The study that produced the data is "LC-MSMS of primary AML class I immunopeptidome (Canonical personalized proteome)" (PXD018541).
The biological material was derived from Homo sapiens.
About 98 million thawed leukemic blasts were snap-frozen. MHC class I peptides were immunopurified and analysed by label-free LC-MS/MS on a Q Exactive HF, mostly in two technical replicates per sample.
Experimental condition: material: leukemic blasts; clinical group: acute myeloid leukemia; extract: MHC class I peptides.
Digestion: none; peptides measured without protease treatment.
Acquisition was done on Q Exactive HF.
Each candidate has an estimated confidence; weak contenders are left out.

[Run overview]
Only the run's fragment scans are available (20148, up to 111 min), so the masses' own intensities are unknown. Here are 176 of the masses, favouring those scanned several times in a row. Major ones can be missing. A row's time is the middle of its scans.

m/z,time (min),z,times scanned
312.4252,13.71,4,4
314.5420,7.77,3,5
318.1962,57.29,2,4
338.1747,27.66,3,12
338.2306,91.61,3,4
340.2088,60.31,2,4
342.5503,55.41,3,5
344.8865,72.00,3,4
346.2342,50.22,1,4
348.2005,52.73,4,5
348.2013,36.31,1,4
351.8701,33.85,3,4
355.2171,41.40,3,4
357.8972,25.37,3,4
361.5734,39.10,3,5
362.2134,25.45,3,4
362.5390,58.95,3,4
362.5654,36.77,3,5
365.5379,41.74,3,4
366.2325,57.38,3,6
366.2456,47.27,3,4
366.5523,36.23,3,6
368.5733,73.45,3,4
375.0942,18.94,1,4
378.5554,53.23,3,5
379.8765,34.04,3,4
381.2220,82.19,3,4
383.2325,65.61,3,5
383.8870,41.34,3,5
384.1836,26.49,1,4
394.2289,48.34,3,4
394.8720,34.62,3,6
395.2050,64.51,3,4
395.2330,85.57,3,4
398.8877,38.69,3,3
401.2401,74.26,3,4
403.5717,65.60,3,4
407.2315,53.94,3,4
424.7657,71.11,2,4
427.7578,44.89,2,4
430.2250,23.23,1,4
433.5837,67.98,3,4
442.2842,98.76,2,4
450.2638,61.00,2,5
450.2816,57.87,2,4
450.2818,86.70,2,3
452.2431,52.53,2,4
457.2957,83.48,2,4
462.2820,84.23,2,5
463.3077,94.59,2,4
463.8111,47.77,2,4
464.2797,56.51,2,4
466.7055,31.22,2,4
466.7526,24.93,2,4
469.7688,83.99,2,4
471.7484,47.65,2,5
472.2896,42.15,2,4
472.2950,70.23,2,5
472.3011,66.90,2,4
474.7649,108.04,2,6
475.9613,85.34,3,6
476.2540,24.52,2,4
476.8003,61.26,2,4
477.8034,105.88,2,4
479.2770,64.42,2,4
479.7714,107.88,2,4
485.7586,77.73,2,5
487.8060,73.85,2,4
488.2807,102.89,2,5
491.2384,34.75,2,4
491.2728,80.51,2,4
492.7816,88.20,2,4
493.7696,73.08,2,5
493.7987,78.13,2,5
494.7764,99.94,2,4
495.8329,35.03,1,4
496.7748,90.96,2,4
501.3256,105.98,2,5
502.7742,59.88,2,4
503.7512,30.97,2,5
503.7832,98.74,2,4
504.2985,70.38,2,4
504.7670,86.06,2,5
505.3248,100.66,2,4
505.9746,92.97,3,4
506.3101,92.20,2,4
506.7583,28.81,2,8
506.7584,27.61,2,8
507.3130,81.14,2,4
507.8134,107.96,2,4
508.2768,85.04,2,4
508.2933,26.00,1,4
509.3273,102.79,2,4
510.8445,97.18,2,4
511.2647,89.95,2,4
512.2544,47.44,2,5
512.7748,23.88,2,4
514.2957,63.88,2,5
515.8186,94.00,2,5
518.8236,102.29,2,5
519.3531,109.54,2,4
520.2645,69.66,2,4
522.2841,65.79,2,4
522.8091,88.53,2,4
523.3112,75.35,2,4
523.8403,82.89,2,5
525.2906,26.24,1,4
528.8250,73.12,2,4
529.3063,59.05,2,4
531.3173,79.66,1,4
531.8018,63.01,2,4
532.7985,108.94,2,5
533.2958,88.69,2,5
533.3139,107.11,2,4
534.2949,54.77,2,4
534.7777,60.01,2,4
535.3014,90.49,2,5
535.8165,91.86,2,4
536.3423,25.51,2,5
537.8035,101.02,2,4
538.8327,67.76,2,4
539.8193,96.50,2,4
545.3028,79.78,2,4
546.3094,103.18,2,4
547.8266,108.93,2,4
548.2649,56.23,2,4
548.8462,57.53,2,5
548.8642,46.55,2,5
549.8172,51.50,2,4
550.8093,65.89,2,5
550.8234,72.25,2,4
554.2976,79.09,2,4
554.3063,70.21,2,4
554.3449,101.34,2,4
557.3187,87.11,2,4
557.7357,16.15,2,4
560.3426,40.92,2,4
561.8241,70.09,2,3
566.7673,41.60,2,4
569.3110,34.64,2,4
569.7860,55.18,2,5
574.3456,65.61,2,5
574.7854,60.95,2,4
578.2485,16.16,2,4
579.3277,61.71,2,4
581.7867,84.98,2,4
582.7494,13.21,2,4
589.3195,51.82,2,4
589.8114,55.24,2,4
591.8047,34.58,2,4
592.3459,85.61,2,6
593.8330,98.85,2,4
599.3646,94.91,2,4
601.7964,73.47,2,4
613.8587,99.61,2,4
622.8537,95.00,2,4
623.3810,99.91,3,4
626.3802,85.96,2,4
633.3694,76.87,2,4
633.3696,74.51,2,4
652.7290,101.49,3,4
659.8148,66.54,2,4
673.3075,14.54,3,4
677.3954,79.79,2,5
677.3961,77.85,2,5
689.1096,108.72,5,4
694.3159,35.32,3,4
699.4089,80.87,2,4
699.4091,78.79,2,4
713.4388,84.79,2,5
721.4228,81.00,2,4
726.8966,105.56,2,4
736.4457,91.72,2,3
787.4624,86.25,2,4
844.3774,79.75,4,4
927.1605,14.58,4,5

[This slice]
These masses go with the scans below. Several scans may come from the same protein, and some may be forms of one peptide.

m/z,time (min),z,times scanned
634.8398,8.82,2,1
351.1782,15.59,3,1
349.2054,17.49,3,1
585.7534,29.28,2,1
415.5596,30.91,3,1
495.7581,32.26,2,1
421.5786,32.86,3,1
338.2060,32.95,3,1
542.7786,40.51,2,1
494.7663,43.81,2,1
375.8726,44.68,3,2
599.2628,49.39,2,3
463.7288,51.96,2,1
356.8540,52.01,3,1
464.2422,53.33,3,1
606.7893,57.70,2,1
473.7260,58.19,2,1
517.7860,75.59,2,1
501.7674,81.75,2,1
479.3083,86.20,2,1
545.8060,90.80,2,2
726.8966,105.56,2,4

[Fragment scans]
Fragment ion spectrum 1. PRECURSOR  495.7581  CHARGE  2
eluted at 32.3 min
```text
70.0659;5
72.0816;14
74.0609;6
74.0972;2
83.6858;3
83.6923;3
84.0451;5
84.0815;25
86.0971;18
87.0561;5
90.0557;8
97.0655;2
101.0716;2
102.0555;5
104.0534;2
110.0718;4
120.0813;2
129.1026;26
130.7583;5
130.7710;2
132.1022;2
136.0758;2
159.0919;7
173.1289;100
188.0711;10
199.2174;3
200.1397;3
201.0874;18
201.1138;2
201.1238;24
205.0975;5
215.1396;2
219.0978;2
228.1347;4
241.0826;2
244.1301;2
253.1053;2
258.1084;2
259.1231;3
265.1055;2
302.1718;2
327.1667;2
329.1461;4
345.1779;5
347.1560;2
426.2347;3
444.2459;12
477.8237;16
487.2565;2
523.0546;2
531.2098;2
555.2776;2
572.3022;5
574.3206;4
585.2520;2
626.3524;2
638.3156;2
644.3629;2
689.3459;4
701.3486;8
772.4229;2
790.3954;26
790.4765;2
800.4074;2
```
Peptide call: SLTDKVQEA (confidence 99%)
Ion assignments: 72.0816 V immonium | 74.0609 T immonium | 84.0451 E-H2O immonium | 84.0815 K-NH3 immonium | 86.0971 L/I immonium | 90.0557 y1 | 101.0716 Q immonium | 102.0555 E immonium | 173.1289 a2 | 200.1397 internal-VQ-CO | 201.0874 y2-H2O | 201.1238 b2 | 215.1396 internal-LT | 219.0978 y2 | 228.1347 internal-VQ | 244.1301 internal-DK | 258.1084 internal-QE | 302.1718 b3 | 329.1461 y3-H2O | 345.1779 y6(2+) | 347.1560 y3 | 444.2459 internal-TDKV | 574.3206 y5 | 626.3524 b6-H2O | 644.3629 b6 | 689.3459 y6 | 772.4229 b7 | 790.3954 y7

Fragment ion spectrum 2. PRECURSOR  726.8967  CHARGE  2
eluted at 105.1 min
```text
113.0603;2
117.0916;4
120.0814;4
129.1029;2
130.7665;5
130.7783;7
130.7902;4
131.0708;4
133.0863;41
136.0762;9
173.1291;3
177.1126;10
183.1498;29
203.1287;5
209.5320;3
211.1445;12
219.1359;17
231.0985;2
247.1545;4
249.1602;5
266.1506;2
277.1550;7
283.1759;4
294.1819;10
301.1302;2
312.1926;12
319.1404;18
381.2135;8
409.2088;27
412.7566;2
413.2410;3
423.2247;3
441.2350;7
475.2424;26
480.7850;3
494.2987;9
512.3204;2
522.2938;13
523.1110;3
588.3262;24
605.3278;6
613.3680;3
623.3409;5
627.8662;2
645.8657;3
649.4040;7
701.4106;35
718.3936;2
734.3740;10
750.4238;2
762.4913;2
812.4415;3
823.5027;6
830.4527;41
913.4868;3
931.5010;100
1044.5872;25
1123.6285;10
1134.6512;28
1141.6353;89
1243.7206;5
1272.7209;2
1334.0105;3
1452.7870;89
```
Peptide call: (pyro)-QSLPLTEIIRHY (confidence 99%)
Ion assignments: 136.0762 Y immonium | 183.1498 internal-LP-CO | 211.1445 internal-LP | 231.0985 internal-TE | 294.1819 internal-PLT-H2O | 301.1302 y2-H2O | 312.1926 internal-PLT | 319.1404 y2 | 381.2135 a4 | 409.2088 b4 | 441.2350 internal-PLTE | 475.2424 y3 | 494.2987 a5 | 512.3204 internal-EIIR | 522.2938 b5 | 588.3262 y4 | 605.3278 b6-H2O | 623.3409 b6 | 627.8662 y10(2+) | 701.4106 y5 | 734.3740 b7-H2O | 812.4415 y6-H2O | 830.4527 y6 | 913.4868 y7-H2O | 931.5010 y7 | 1044.5872 y8 | 1123.6285 y9-H2O | 1134.6512 b10 | 1141.6353 y9 | 1452.7870 precursor

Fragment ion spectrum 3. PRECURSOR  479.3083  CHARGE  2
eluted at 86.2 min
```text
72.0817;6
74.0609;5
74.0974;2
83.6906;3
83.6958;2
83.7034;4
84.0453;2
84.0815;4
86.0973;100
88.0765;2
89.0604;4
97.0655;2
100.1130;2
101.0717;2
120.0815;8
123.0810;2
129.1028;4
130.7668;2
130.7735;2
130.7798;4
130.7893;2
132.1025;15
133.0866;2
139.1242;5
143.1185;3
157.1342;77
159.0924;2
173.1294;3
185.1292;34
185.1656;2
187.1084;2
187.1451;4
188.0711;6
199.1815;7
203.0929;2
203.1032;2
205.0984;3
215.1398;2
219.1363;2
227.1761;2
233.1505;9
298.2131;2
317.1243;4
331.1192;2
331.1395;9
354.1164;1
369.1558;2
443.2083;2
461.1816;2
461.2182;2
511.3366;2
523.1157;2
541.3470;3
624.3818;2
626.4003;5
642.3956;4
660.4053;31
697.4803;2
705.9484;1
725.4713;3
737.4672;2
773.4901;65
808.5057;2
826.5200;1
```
Peptide call: ALLGRLTTL (confidence 90%)
Ion assignments: 74.0609 T immonium | 86.0973 L/I immonium | 132.1025 y1 | 157.1342 a2 | 185.1292 b2 | 199.1815 internal-LL-CO | 203.1032 internal-TT | 215.1398 y2-H2O | 227.1761 internal-LL | 233.1505 y2 | 298.2131 b3 | 511.3366 b5 | 642.3956 y6-H2O | 660.4053 y6 | 725.4713 b7 | 773.4901 y7 | 808.5057 b8-H2O | 826.5200 b8

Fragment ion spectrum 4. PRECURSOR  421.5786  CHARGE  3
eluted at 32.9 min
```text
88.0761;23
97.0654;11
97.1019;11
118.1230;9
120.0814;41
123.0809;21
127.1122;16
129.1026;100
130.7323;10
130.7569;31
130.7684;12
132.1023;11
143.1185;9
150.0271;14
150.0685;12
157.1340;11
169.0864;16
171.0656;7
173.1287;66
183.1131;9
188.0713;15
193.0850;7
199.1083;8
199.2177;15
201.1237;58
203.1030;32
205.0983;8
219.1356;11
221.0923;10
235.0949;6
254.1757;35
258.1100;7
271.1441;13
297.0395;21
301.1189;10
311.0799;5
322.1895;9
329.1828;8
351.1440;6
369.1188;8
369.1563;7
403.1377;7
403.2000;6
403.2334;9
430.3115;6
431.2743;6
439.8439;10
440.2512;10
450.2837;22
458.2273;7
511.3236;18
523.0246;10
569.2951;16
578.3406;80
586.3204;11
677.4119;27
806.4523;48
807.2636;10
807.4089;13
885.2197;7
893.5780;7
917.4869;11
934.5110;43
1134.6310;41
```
Peptide call: KSIQEVQKRF (confidence 99%)
Ion assignments: 120.0814 F immonium | 199.1083 b2-NH3 | 322.1895 y2 | 329.1828 internal-SIQ | 440.2512 b4-NH3 | 450.2837 y3 | 458.2273 internal-SIQE | 569.2951 b5-NH3 | 578.3406 y4 | 586.3204 b5 | 677.4119 y5 | 806.4523 y6 | 917.4869 y7-NH3 | 934.5110 y7 | 1134.6310 y9

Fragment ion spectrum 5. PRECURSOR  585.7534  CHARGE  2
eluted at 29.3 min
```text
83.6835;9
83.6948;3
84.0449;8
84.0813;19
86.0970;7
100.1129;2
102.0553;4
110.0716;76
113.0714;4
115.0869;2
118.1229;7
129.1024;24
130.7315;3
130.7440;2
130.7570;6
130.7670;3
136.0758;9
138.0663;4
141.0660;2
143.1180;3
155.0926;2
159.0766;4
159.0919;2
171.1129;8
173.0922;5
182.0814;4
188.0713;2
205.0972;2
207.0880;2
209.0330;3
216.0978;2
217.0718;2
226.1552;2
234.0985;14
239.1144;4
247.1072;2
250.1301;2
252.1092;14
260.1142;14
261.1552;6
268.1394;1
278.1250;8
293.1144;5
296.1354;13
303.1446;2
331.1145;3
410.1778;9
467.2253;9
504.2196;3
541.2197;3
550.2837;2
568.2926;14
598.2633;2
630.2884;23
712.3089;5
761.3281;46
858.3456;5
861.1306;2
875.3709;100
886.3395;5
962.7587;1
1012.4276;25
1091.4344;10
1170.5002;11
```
Peptide call: GTHNMYREY (confidence 99%)
Ion assignments: 84.0449 E-H2O immonium | 102.0553 E immonium | 110.0716 H immonium | 136.0758 Y immonium | 141.0660 b2-H2O | 159.0766 b2 | 182.0814 y1 | 239.1144 internal-TH | 252.1092 internal-HN | 268.1394 a3 | 278.1250 b3-H2O | 293.1144 y2-H2O | 296.1354 b3 | 410.1778 b4 | 467.2253 y3 | 541.2197 b5 | 630.2884 y4 | 761.3281 y5 | 858.3456 y6-NH3 | 875.3709 y6 | 1012.4276 y7 | 1170.5002 precursor

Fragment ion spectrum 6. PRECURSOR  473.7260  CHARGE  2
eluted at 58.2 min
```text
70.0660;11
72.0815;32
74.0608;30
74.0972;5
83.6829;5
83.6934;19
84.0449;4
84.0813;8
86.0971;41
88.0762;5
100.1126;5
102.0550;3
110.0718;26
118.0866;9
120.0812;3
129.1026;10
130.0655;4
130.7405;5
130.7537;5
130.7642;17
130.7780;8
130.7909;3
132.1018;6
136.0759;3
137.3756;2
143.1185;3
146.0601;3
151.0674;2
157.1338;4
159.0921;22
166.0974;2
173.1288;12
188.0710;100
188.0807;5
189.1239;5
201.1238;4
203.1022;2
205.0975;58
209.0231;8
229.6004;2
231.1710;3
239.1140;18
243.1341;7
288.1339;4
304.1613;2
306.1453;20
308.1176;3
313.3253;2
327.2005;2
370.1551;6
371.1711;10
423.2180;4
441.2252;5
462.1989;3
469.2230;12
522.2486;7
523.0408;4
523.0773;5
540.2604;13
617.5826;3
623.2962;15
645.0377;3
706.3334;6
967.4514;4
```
Peptide call: HTMVATTW (confidence 99%)
Ion assignments: 72.0815 V immonium | 74.0608 T immonium | 110.0718 H immonium | 159.0921 W immonium | 205.0975 y1 | 239.1140 b2 | 288.1339 y2-H2O | 306.1453 y2 | 370.1551 b3 | 441.2252 a4 | 469.2230 b4 | 522.2486 b5-H2O | 540.2604 b5 | 623.2962 b6-H2O

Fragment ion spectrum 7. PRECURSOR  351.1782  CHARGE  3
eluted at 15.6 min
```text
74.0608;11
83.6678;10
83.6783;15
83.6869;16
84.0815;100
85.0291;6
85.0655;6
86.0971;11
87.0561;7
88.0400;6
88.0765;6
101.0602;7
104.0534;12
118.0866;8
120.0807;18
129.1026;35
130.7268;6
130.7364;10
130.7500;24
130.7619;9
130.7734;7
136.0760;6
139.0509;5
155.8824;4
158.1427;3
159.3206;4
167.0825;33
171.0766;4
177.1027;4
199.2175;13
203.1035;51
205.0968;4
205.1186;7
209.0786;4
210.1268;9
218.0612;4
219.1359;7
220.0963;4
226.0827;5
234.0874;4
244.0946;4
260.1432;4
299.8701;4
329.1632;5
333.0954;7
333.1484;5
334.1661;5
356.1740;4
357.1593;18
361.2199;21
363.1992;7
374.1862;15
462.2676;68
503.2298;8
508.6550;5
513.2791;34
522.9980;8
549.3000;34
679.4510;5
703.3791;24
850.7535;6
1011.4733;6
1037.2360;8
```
Peptide call: KMNESTRSV (confidence 99%)
Ion assignments: 74.0608 T immonium | 84.0815 K-NH3 immonium | 87.0561 N immonium | 104.0534 M immonium | 118.0866 y1 | 205.1186 y2 | 260.1432 b2 | 356.1740 b3-H2O | 357.1593 b3-NH3 | 361.2199 y3 | 374.1862 b3 | 462.2676 y4 | 503.2298 b4 | 549.3000 y5

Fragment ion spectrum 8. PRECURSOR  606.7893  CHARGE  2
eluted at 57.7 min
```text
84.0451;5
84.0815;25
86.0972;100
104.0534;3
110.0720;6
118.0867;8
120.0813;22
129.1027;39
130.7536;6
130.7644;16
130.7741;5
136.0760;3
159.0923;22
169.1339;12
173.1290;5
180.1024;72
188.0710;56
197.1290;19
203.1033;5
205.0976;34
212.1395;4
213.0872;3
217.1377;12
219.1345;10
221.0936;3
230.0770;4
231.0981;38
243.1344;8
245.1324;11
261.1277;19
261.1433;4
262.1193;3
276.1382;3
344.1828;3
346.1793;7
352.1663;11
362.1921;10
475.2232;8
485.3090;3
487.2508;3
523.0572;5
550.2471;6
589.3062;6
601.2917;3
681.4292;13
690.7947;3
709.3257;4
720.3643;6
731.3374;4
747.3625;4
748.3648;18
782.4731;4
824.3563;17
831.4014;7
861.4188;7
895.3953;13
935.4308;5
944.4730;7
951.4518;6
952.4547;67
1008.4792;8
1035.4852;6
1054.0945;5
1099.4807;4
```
Peptide call: IM(ox)KDKDNFW (confidence 99%)
Ion assignments: 84.0815 K-NH3 immonium | 86.0972 L/I immonium | 104.0534 M immonium | 120.0813 F immonium | 159.0923 W immonium | 197.1290 b2-CH4SO | 205.0976 y1 | 261.1277 b2 | 352.1663 y2 | 487.2508 internal-KDKD | 550.2471 y8(2+) | 709.3257 y5 | 747.3625 b6 | 824.3563 y6 | 861.4188 b7 | 935.4308 y7-NH3 | 952.4547 y7 | 1008.4792 b8 | 1035.4852 y8-CH4SO | 1099.4807 y8

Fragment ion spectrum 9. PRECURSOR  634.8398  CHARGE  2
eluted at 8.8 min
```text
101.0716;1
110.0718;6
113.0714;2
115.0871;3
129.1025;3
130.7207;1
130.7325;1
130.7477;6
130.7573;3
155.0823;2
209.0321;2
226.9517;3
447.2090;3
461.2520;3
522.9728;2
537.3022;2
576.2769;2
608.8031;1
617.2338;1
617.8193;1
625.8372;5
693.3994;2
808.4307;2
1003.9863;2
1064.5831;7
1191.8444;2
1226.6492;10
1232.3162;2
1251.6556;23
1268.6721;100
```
Peptide call: RSHRRDQKW (confidence 90%)
Ion assignments: 101.0716 Q immonium | 110.0718 H immonium | 461.2520 y3 | 537.3022 b4 | 576.2769 y4 | 625.8372 precursor-H2O(2+) | 693.3994 b5 | 808.4307 b6 | 1064.5831 b8 | 1268.6721 precursor

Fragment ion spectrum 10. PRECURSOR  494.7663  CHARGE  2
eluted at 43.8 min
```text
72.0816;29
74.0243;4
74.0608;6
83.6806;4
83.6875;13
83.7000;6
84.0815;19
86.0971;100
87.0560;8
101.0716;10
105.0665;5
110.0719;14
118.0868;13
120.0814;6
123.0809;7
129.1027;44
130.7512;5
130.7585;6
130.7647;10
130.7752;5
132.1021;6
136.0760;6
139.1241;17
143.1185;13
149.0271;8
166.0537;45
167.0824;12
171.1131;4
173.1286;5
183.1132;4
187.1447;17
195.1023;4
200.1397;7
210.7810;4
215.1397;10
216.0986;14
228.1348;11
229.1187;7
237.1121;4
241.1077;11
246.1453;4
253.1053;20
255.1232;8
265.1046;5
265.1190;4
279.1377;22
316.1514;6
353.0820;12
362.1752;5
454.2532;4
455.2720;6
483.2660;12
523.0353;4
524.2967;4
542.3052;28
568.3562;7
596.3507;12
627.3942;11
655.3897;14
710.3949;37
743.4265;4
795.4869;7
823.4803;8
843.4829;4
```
Peptide call: ARSPAINLM(ox) (confidence 75%)
Ion assignments: 86.0971 L/I immonium | 87.0560 N immonium | 166.0537 y1 | 215.1397 y2-CH4SO | 279.1377 y2 | 455.2720 a5 | 483.2660 b5 | 568.3562 a6 | 596.3507 b6 | 710.3949 b7 | 795.4869 a8 | 823.4803 b8

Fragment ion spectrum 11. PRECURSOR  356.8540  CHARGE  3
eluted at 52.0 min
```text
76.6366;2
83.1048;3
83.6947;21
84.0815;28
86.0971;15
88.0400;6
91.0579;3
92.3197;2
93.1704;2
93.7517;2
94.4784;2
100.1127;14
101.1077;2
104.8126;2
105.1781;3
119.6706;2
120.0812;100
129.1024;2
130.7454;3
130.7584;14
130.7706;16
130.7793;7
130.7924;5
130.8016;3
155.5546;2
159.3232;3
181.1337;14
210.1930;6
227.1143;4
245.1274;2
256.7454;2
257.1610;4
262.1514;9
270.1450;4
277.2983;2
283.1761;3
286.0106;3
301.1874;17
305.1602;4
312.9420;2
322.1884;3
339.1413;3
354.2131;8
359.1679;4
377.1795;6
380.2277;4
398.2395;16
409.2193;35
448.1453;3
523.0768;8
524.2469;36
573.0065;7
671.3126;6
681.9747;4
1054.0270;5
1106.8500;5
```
Peptide call: KTAPFDSRF (confidence 99%)
Ion assignments: 84.0815 K-NH3 immonium | 88.0400 D immonium | 101.1077 a1 | 120.0812 F immonium | 245.1274 internal-PF | 270.1450 internal-TAP | 283.1761 b3-H2O | 301.1874 b3 | 305.1602 y2-NH3 | 322.1884 y2 | 359.1679 internal-DSR | 380.2277 b4-H2O | 398.2395 b4 | 409.2193 y3 | 524.2469 y4 | 671.3126 y5

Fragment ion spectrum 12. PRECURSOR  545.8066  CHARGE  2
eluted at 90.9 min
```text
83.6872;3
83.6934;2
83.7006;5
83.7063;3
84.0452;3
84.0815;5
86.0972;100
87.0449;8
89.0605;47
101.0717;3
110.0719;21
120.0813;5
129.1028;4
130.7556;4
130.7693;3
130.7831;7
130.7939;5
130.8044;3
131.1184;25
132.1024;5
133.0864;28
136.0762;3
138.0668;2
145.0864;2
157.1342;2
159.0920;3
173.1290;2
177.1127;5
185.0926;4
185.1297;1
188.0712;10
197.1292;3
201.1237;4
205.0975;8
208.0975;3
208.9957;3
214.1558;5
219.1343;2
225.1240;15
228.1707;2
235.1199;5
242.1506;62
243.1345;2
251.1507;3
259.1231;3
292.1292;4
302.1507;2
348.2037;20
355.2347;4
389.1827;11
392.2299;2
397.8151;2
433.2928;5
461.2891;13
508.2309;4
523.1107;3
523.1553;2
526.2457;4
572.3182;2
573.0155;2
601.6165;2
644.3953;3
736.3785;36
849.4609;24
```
Peptide call: LQLPLHPSW (confidence 99%)
Ion assignments: 84.0452 Q-NH3 immonium | 86.0972 L/I immonium | 101.0717 Q immonium | 110.0719 H immonium | 159.0920 W immonium | 185.0926 internal-PS | 205.0975 y1 | 214.1558 a2 | 225.1240 b2-NH3 | 235.1199 internal-HP | 242.1506 b2 | 251.1507 internal-LH | 292.1292 y2 | 348.2037 internal-PLH | 355.2347 b3 | 389.1827 y3 | 461.2891 internal-LPLH | 508.2309 y4-H2O | 526.2457 y4 | 736.3785 y6 | 849.4609 y7

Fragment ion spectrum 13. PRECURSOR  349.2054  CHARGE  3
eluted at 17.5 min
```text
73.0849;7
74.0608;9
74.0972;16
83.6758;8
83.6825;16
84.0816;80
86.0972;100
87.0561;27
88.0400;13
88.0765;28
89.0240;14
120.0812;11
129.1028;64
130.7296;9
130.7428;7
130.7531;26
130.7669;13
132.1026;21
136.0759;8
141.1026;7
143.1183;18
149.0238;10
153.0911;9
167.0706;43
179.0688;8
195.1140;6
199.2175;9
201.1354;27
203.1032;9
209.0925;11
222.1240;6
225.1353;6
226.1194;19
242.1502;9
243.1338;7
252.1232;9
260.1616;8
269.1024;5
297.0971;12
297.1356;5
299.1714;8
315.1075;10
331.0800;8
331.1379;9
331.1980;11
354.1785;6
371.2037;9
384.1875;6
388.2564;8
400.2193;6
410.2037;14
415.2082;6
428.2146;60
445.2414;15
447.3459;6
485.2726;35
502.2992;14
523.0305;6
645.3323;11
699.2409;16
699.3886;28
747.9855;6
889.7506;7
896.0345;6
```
Peptide call: KTTNVNKQL (confidence 99%)
Ion assignments: 74.0608 T immonium | 84.0816 K-NH3 immonium | 86.0972 L/I immonium | 87.0561 N immonium | 132.1026 y1 | 242.1502 y2-H2O | 243.1338 y2-NH3 | 260.1616 y2 | 331.1980 b3 | 371.2037 internal-NKQ | 388.2564 y3 | 400.2193 y7-NH3(2+) | 428.2146 b4-NH3 | 445.2414 b4 | 485.2726 y4-NH3 | 502.2992 y4

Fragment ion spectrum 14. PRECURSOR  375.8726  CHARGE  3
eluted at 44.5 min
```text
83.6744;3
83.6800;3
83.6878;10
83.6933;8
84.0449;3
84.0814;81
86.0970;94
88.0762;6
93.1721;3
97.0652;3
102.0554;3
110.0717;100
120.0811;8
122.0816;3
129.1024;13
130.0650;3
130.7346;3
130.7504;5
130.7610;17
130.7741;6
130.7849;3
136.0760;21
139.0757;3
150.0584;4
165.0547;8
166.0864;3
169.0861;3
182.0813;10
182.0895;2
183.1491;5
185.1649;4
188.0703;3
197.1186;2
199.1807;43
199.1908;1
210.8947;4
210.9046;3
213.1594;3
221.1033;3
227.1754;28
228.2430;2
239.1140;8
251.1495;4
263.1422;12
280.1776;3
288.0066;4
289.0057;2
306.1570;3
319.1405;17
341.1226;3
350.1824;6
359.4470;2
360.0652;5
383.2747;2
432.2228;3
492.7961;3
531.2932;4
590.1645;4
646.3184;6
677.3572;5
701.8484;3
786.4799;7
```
Peptide call: KTHIDVIHY (confidence 95%)
Ion assignments: 84.0814 K-NH3 immonium | 86.0970 L/I immonium | 110.0717 H immonium | 136.0760 Y immonium | 182.0813 y1 | 185.1649 internal-VI-CO | 213.1594 internal-VI | 221.1033 internal-TH-H2O | 239.1140 internal-TH | 251.1495 internal-HI | 319.1405 y2 | 350.1824 b3-NH3 | 432.2228 y3 | 531.2932 y4 | 646.3184 y5 | 677.3572 b6-NH3

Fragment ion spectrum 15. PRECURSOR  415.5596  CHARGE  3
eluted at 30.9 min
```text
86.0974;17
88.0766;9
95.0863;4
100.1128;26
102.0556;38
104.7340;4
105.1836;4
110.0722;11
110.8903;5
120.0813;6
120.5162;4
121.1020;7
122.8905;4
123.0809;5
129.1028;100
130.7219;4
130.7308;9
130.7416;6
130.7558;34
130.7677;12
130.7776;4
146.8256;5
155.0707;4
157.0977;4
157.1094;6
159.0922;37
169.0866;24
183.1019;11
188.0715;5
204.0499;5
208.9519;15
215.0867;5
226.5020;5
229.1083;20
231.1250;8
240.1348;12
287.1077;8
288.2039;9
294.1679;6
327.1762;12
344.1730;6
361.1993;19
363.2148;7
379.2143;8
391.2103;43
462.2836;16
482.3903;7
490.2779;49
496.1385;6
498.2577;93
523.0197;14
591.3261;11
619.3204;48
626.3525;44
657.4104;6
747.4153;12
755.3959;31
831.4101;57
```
Peptide call: RSFVEKHRW (confidence 99%)
Ion assignments: 102.0556 E immonium | 110.0722 H immonium | 120.0813 F immonium | 159.0922 W immonium | 294.1679 internal-HR | 344.1730 y2-NH3 | 361.1993 y2 | 363.2148 a3 | 391.2103 b3 | 462.2836 a4 | 490.2779 b4 | 498.2577 y3 | 591.3261 a5 | 619.3204 b5 | 626.3525 y4 | 747.4153 b6 | 755.3959 y5

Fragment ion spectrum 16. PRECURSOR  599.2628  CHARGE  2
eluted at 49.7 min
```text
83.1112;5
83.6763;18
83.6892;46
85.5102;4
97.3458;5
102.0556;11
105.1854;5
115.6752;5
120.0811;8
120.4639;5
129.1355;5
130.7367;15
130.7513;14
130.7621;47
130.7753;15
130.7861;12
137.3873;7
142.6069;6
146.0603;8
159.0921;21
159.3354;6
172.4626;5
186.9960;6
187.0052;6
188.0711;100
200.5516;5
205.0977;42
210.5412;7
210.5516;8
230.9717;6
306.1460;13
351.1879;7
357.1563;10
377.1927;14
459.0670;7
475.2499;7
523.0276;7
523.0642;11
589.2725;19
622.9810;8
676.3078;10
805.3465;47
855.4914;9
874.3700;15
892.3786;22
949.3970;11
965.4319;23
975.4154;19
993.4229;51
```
Peptide call: RGYPDSESTW (confidence 99%)
Ion assignments: 102.0556 E immonium | 159.0921 W immonium | 205.0977 y1 | 306.1460 y2 | 377.1927 b3 | 589.2725 b5 | 676.3078 b6 | 805.3465 b7 | 874.3700 b8-H2O | 892.3786 b8 | 965.4319 a9 | 975.4154 b9-H2O | 993.4229 b9

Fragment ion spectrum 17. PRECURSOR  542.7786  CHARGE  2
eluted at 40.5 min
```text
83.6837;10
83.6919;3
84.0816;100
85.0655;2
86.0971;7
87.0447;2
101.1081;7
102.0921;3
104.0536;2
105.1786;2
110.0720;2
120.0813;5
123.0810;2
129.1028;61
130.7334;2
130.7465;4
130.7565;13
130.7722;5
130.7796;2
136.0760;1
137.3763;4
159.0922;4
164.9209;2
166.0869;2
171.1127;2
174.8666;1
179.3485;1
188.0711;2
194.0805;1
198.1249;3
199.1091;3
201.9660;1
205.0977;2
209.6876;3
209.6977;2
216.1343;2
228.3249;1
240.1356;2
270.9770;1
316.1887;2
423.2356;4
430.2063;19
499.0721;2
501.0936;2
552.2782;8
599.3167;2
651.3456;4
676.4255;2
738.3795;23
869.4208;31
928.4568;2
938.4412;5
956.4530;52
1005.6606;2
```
Peptide call: KSMSVERTF (confidence 99%)
Ion assignments: 84.0816 K-NH3 immonium | 101.1081 a1 | 104.0536 M immonium | 120.0813 F immonium | 166.0869 y1 | 198.1249 b2-H2O | 199.1091 b2-NH3 | 216.1343 b2 | 423.2356 y3 | 552.2782 y4 | 651.3456 y5 | 738.3795 y6 | 869.4208 y7 | 938.4412 y8-H2O | 956.4530 y8

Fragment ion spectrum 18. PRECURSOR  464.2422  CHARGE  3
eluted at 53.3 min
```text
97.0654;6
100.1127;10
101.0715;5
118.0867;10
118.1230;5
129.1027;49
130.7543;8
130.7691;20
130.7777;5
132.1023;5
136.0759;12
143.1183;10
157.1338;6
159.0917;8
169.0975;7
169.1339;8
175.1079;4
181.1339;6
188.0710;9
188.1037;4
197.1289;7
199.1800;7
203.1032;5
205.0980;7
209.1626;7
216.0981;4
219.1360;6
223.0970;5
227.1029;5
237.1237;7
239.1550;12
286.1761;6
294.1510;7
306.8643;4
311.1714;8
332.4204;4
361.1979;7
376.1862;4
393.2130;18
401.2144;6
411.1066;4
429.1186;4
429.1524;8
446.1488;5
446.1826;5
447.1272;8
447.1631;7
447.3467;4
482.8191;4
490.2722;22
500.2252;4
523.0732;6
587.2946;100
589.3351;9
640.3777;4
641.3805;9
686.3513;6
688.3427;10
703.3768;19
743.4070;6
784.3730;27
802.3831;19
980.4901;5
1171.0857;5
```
Peptide call: KTYPVNTPERW (confidence 99%)
Ion assignments: 136.0759 Y immonium | 159.0917 W immonium | 169.1339 internal-PV-CO | 188.1037 b3-H2O(2+) | 197.1289 internal-PV | 205.0980 y1 | 216.0981 internal-NT | 227.1029 internal-PE | 237.1237 b4-NH3(2+) | 294.1510 y4(2+) | 311.1714 internal-PVN | 361.1979 y2 | 376.1862 b3-NH3 | 393.2130 b3 | 490.2722 b4 | 587.2946 y4 | 589.3351 b5 | 686.3513 b6-NH3 | 688.3427 y5 | 703.3768 b6 | 784.3730 y6-H2O | 802.3831 y6 | 980.4901 y8-H2O

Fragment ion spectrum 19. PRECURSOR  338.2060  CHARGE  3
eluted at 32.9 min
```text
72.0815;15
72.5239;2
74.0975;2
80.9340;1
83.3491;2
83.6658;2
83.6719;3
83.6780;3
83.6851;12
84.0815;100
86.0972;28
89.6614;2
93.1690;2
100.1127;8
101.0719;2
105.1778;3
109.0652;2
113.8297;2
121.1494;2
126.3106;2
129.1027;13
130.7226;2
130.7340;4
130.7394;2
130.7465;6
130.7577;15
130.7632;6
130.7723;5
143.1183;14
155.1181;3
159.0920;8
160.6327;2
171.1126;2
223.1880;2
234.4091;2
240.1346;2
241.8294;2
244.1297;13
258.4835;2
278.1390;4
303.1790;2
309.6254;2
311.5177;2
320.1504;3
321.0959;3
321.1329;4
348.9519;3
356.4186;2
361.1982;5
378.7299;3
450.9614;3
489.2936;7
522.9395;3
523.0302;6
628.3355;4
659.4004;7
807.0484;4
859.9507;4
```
Peptide call: KAGPGLKRW (confidence 98%)
Ion assignments: 84.0815 K-NH3 immonium | 86.0972 L/I immonium | 159.0920 W immonium | 240.1346 b3-NH3 | 361.1982 y2 | 378.7299 y6(2+) | 489.2936 y3 | 659.4004 y5

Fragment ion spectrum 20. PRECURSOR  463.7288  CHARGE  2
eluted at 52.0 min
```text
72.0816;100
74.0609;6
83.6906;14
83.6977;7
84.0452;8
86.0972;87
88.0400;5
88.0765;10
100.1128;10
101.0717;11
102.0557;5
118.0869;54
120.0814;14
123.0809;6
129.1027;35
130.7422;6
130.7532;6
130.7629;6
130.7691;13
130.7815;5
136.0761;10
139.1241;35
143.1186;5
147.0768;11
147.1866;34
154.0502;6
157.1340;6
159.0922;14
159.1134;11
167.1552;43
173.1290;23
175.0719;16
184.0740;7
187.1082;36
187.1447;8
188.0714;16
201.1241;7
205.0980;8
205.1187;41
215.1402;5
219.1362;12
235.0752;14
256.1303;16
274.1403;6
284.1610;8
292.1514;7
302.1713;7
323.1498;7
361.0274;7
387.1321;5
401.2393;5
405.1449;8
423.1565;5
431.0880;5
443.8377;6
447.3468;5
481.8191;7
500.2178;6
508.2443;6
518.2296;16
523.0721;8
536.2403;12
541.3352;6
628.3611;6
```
Peptide call: SM(ox)STLVSSV (confidence 99%)
Ion assignments: 72.0816 V immonium | 74.0609 T immonium | 86.0972 L/I immonium | 118.0869 y1 | 147.0768 internal-SS-CO | 175.0719 internal-SS | 187.1082 y2-H2O | 187.1447 internal-TL-CO | 205.1187 y2 | 215.1402 internal-TL | 235.0752 b2 | 274.1403 y3-H2O | 284.1610 internal-STL-H2O | 292.1514 y3 | 302.1713 internal-STL | 401.2393 internal-STLV | 405.1449 b4-H2O | 423.1565 b4 | 508.2443 a5 | 518.2296 b5-H2O | 536.2403 b5

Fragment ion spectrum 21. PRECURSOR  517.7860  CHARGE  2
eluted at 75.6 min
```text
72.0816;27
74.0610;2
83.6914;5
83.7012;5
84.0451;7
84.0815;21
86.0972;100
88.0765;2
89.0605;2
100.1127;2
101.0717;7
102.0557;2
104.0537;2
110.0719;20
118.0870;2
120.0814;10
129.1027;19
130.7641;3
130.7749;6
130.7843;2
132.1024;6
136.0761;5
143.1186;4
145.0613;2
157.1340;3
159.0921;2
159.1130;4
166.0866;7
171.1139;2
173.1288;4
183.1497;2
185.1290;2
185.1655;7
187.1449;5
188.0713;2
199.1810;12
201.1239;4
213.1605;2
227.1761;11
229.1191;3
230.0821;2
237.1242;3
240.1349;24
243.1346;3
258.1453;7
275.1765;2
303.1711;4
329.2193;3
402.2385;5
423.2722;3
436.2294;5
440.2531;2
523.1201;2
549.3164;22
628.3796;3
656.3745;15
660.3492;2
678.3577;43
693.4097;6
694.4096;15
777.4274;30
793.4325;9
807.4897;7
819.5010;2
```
Peptide call: GSLVEIRNF (confidence 99%)
Ion assignments: 72.0816 V immonium | 84.0451 E-H2O immonium | 86.0972 L/I immonium | 102.0557 E immonium | 120.0814 F immonium | 145.0613 b2 | 166.0866 y1 | 173.1288 internal-SL-CO | 185.1655 internal-LV-CO | 201.1239 internal-SL | 213.1605 internal-LV | 229.1191 internal-VE | 240.1349 b3-H2O | 243.1346 internal-EI | 258.1453 b3 | 436.2294 y3 | 549.3164 y4 | 660.3492 y5-H2O | 678.3577 y5 | 777.4274 y6

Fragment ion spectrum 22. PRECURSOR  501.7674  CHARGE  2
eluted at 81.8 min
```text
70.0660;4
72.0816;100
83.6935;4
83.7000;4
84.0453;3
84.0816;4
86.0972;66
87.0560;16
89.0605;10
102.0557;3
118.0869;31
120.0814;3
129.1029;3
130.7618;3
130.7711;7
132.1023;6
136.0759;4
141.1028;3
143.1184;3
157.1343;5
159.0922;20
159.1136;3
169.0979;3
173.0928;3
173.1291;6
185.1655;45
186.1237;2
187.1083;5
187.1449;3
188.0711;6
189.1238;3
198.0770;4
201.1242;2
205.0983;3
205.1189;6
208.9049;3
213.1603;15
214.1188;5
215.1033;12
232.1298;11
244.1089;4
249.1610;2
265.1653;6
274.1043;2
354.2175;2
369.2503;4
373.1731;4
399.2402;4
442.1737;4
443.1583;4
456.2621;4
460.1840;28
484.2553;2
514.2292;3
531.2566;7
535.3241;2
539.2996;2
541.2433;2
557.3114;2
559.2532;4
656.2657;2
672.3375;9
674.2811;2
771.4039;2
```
Peptide call: VIWGTDVNV (confidence 99%)
Ion assignments: 72.0816 V immonium | 86.0972 L/I immonium | 87.0560 N immonium | 118.0869 y1 | 159.0922 W immonium | 185.1655 a2 | 213.1603 b2 | 214.1188 y2-H2O | 215.1033 y2-NH3 | 232.1298 y2 | 244.1089 internal-WG | 274.1043 internal-GTD | 373.1731 internal-GTDV | 399.2402 b3 | 456.2621 b4 | 460.1840 internal-WGTD | 539.2996 b5-H2O | 557.3114 b5 | 672.3375 b6 | 771.4039 b7

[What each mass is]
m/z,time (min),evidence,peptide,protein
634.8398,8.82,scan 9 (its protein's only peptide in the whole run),RSHRRDQKW,RPS23 (rests on one peptide)
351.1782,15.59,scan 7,KMNESTRSV,MCM4
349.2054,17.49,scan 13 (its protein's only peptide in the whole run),KTTNVNKQL,CCNB2 (rests on one peptide)
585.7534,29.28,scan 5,GTHNMYREY,RPL18A
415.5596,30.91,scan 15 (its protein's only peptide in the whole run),RSFVEKHRW,RHOBTB3 (rests on one peptide)
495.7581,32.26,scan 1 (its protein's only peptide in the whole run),SLTDKVQEA,KMT2A (rests on one peptide)
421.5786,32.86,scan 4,KSIQEVQKRF,MTREX
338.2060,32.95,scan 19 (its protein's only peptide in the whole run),KAGPGLKRW,MBOAT7 (rests on one peptide)
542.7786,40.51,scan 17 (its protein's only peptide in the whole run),KSMSVERTF,POLK (rests on one peptide)
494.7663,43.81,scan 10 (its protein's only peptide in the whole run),ARSPAINLM(ox) (uncertain),"PARP9, if the peptide is right (rests on one peptide)"
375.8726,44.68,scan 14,KTHIDVIHY,MCM4
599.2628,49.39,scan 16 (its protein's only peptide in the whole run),RGYPDSESTW,SUV39H1 (rests on one peptide)
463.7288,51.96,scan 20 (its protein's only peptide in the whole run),SM(ox)STLVSSV,ZMYND8 (rests on one peptide)
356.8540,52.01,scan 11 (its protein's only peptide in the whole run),KTAPFDSRF,COX6B1 (rests on one peptide)
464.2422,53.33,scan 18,KTYPVNTPERW,DNAJC2
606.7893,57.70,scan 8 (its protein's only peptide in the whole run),IM(ox)KDKDNFW,ACTR2 (rests on one peptide)
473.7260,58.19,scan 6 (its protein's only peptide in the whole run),HTMVATTW,ST3GAL1 (rests on one peptide)
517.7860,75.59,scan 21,GSLVEIRNF,RPL9
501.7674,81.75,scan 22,VIWGTDVNV,MCM4
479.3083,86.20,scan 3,ALLGRLTTL,STAT2
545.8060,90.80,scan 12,LQLPLHPSW,SRFBP1
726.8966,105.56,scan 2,(pyro)-QSLPLTEIIRHY,STAT2

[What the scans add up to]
- Scans 2 and 3: 2 peptides of Signal transducer and activator of transcription 2 (STAT2, P52630). These scans cover residues 219-227 and 637-648 of its 851 residues.
- Scans 7, 14 and 22: 3 peptides of DNA replication licensing factor MCM4 (MCM4, P33991). These scans cover residues 151-159, 413-421 and 578-586 of its 863 residues.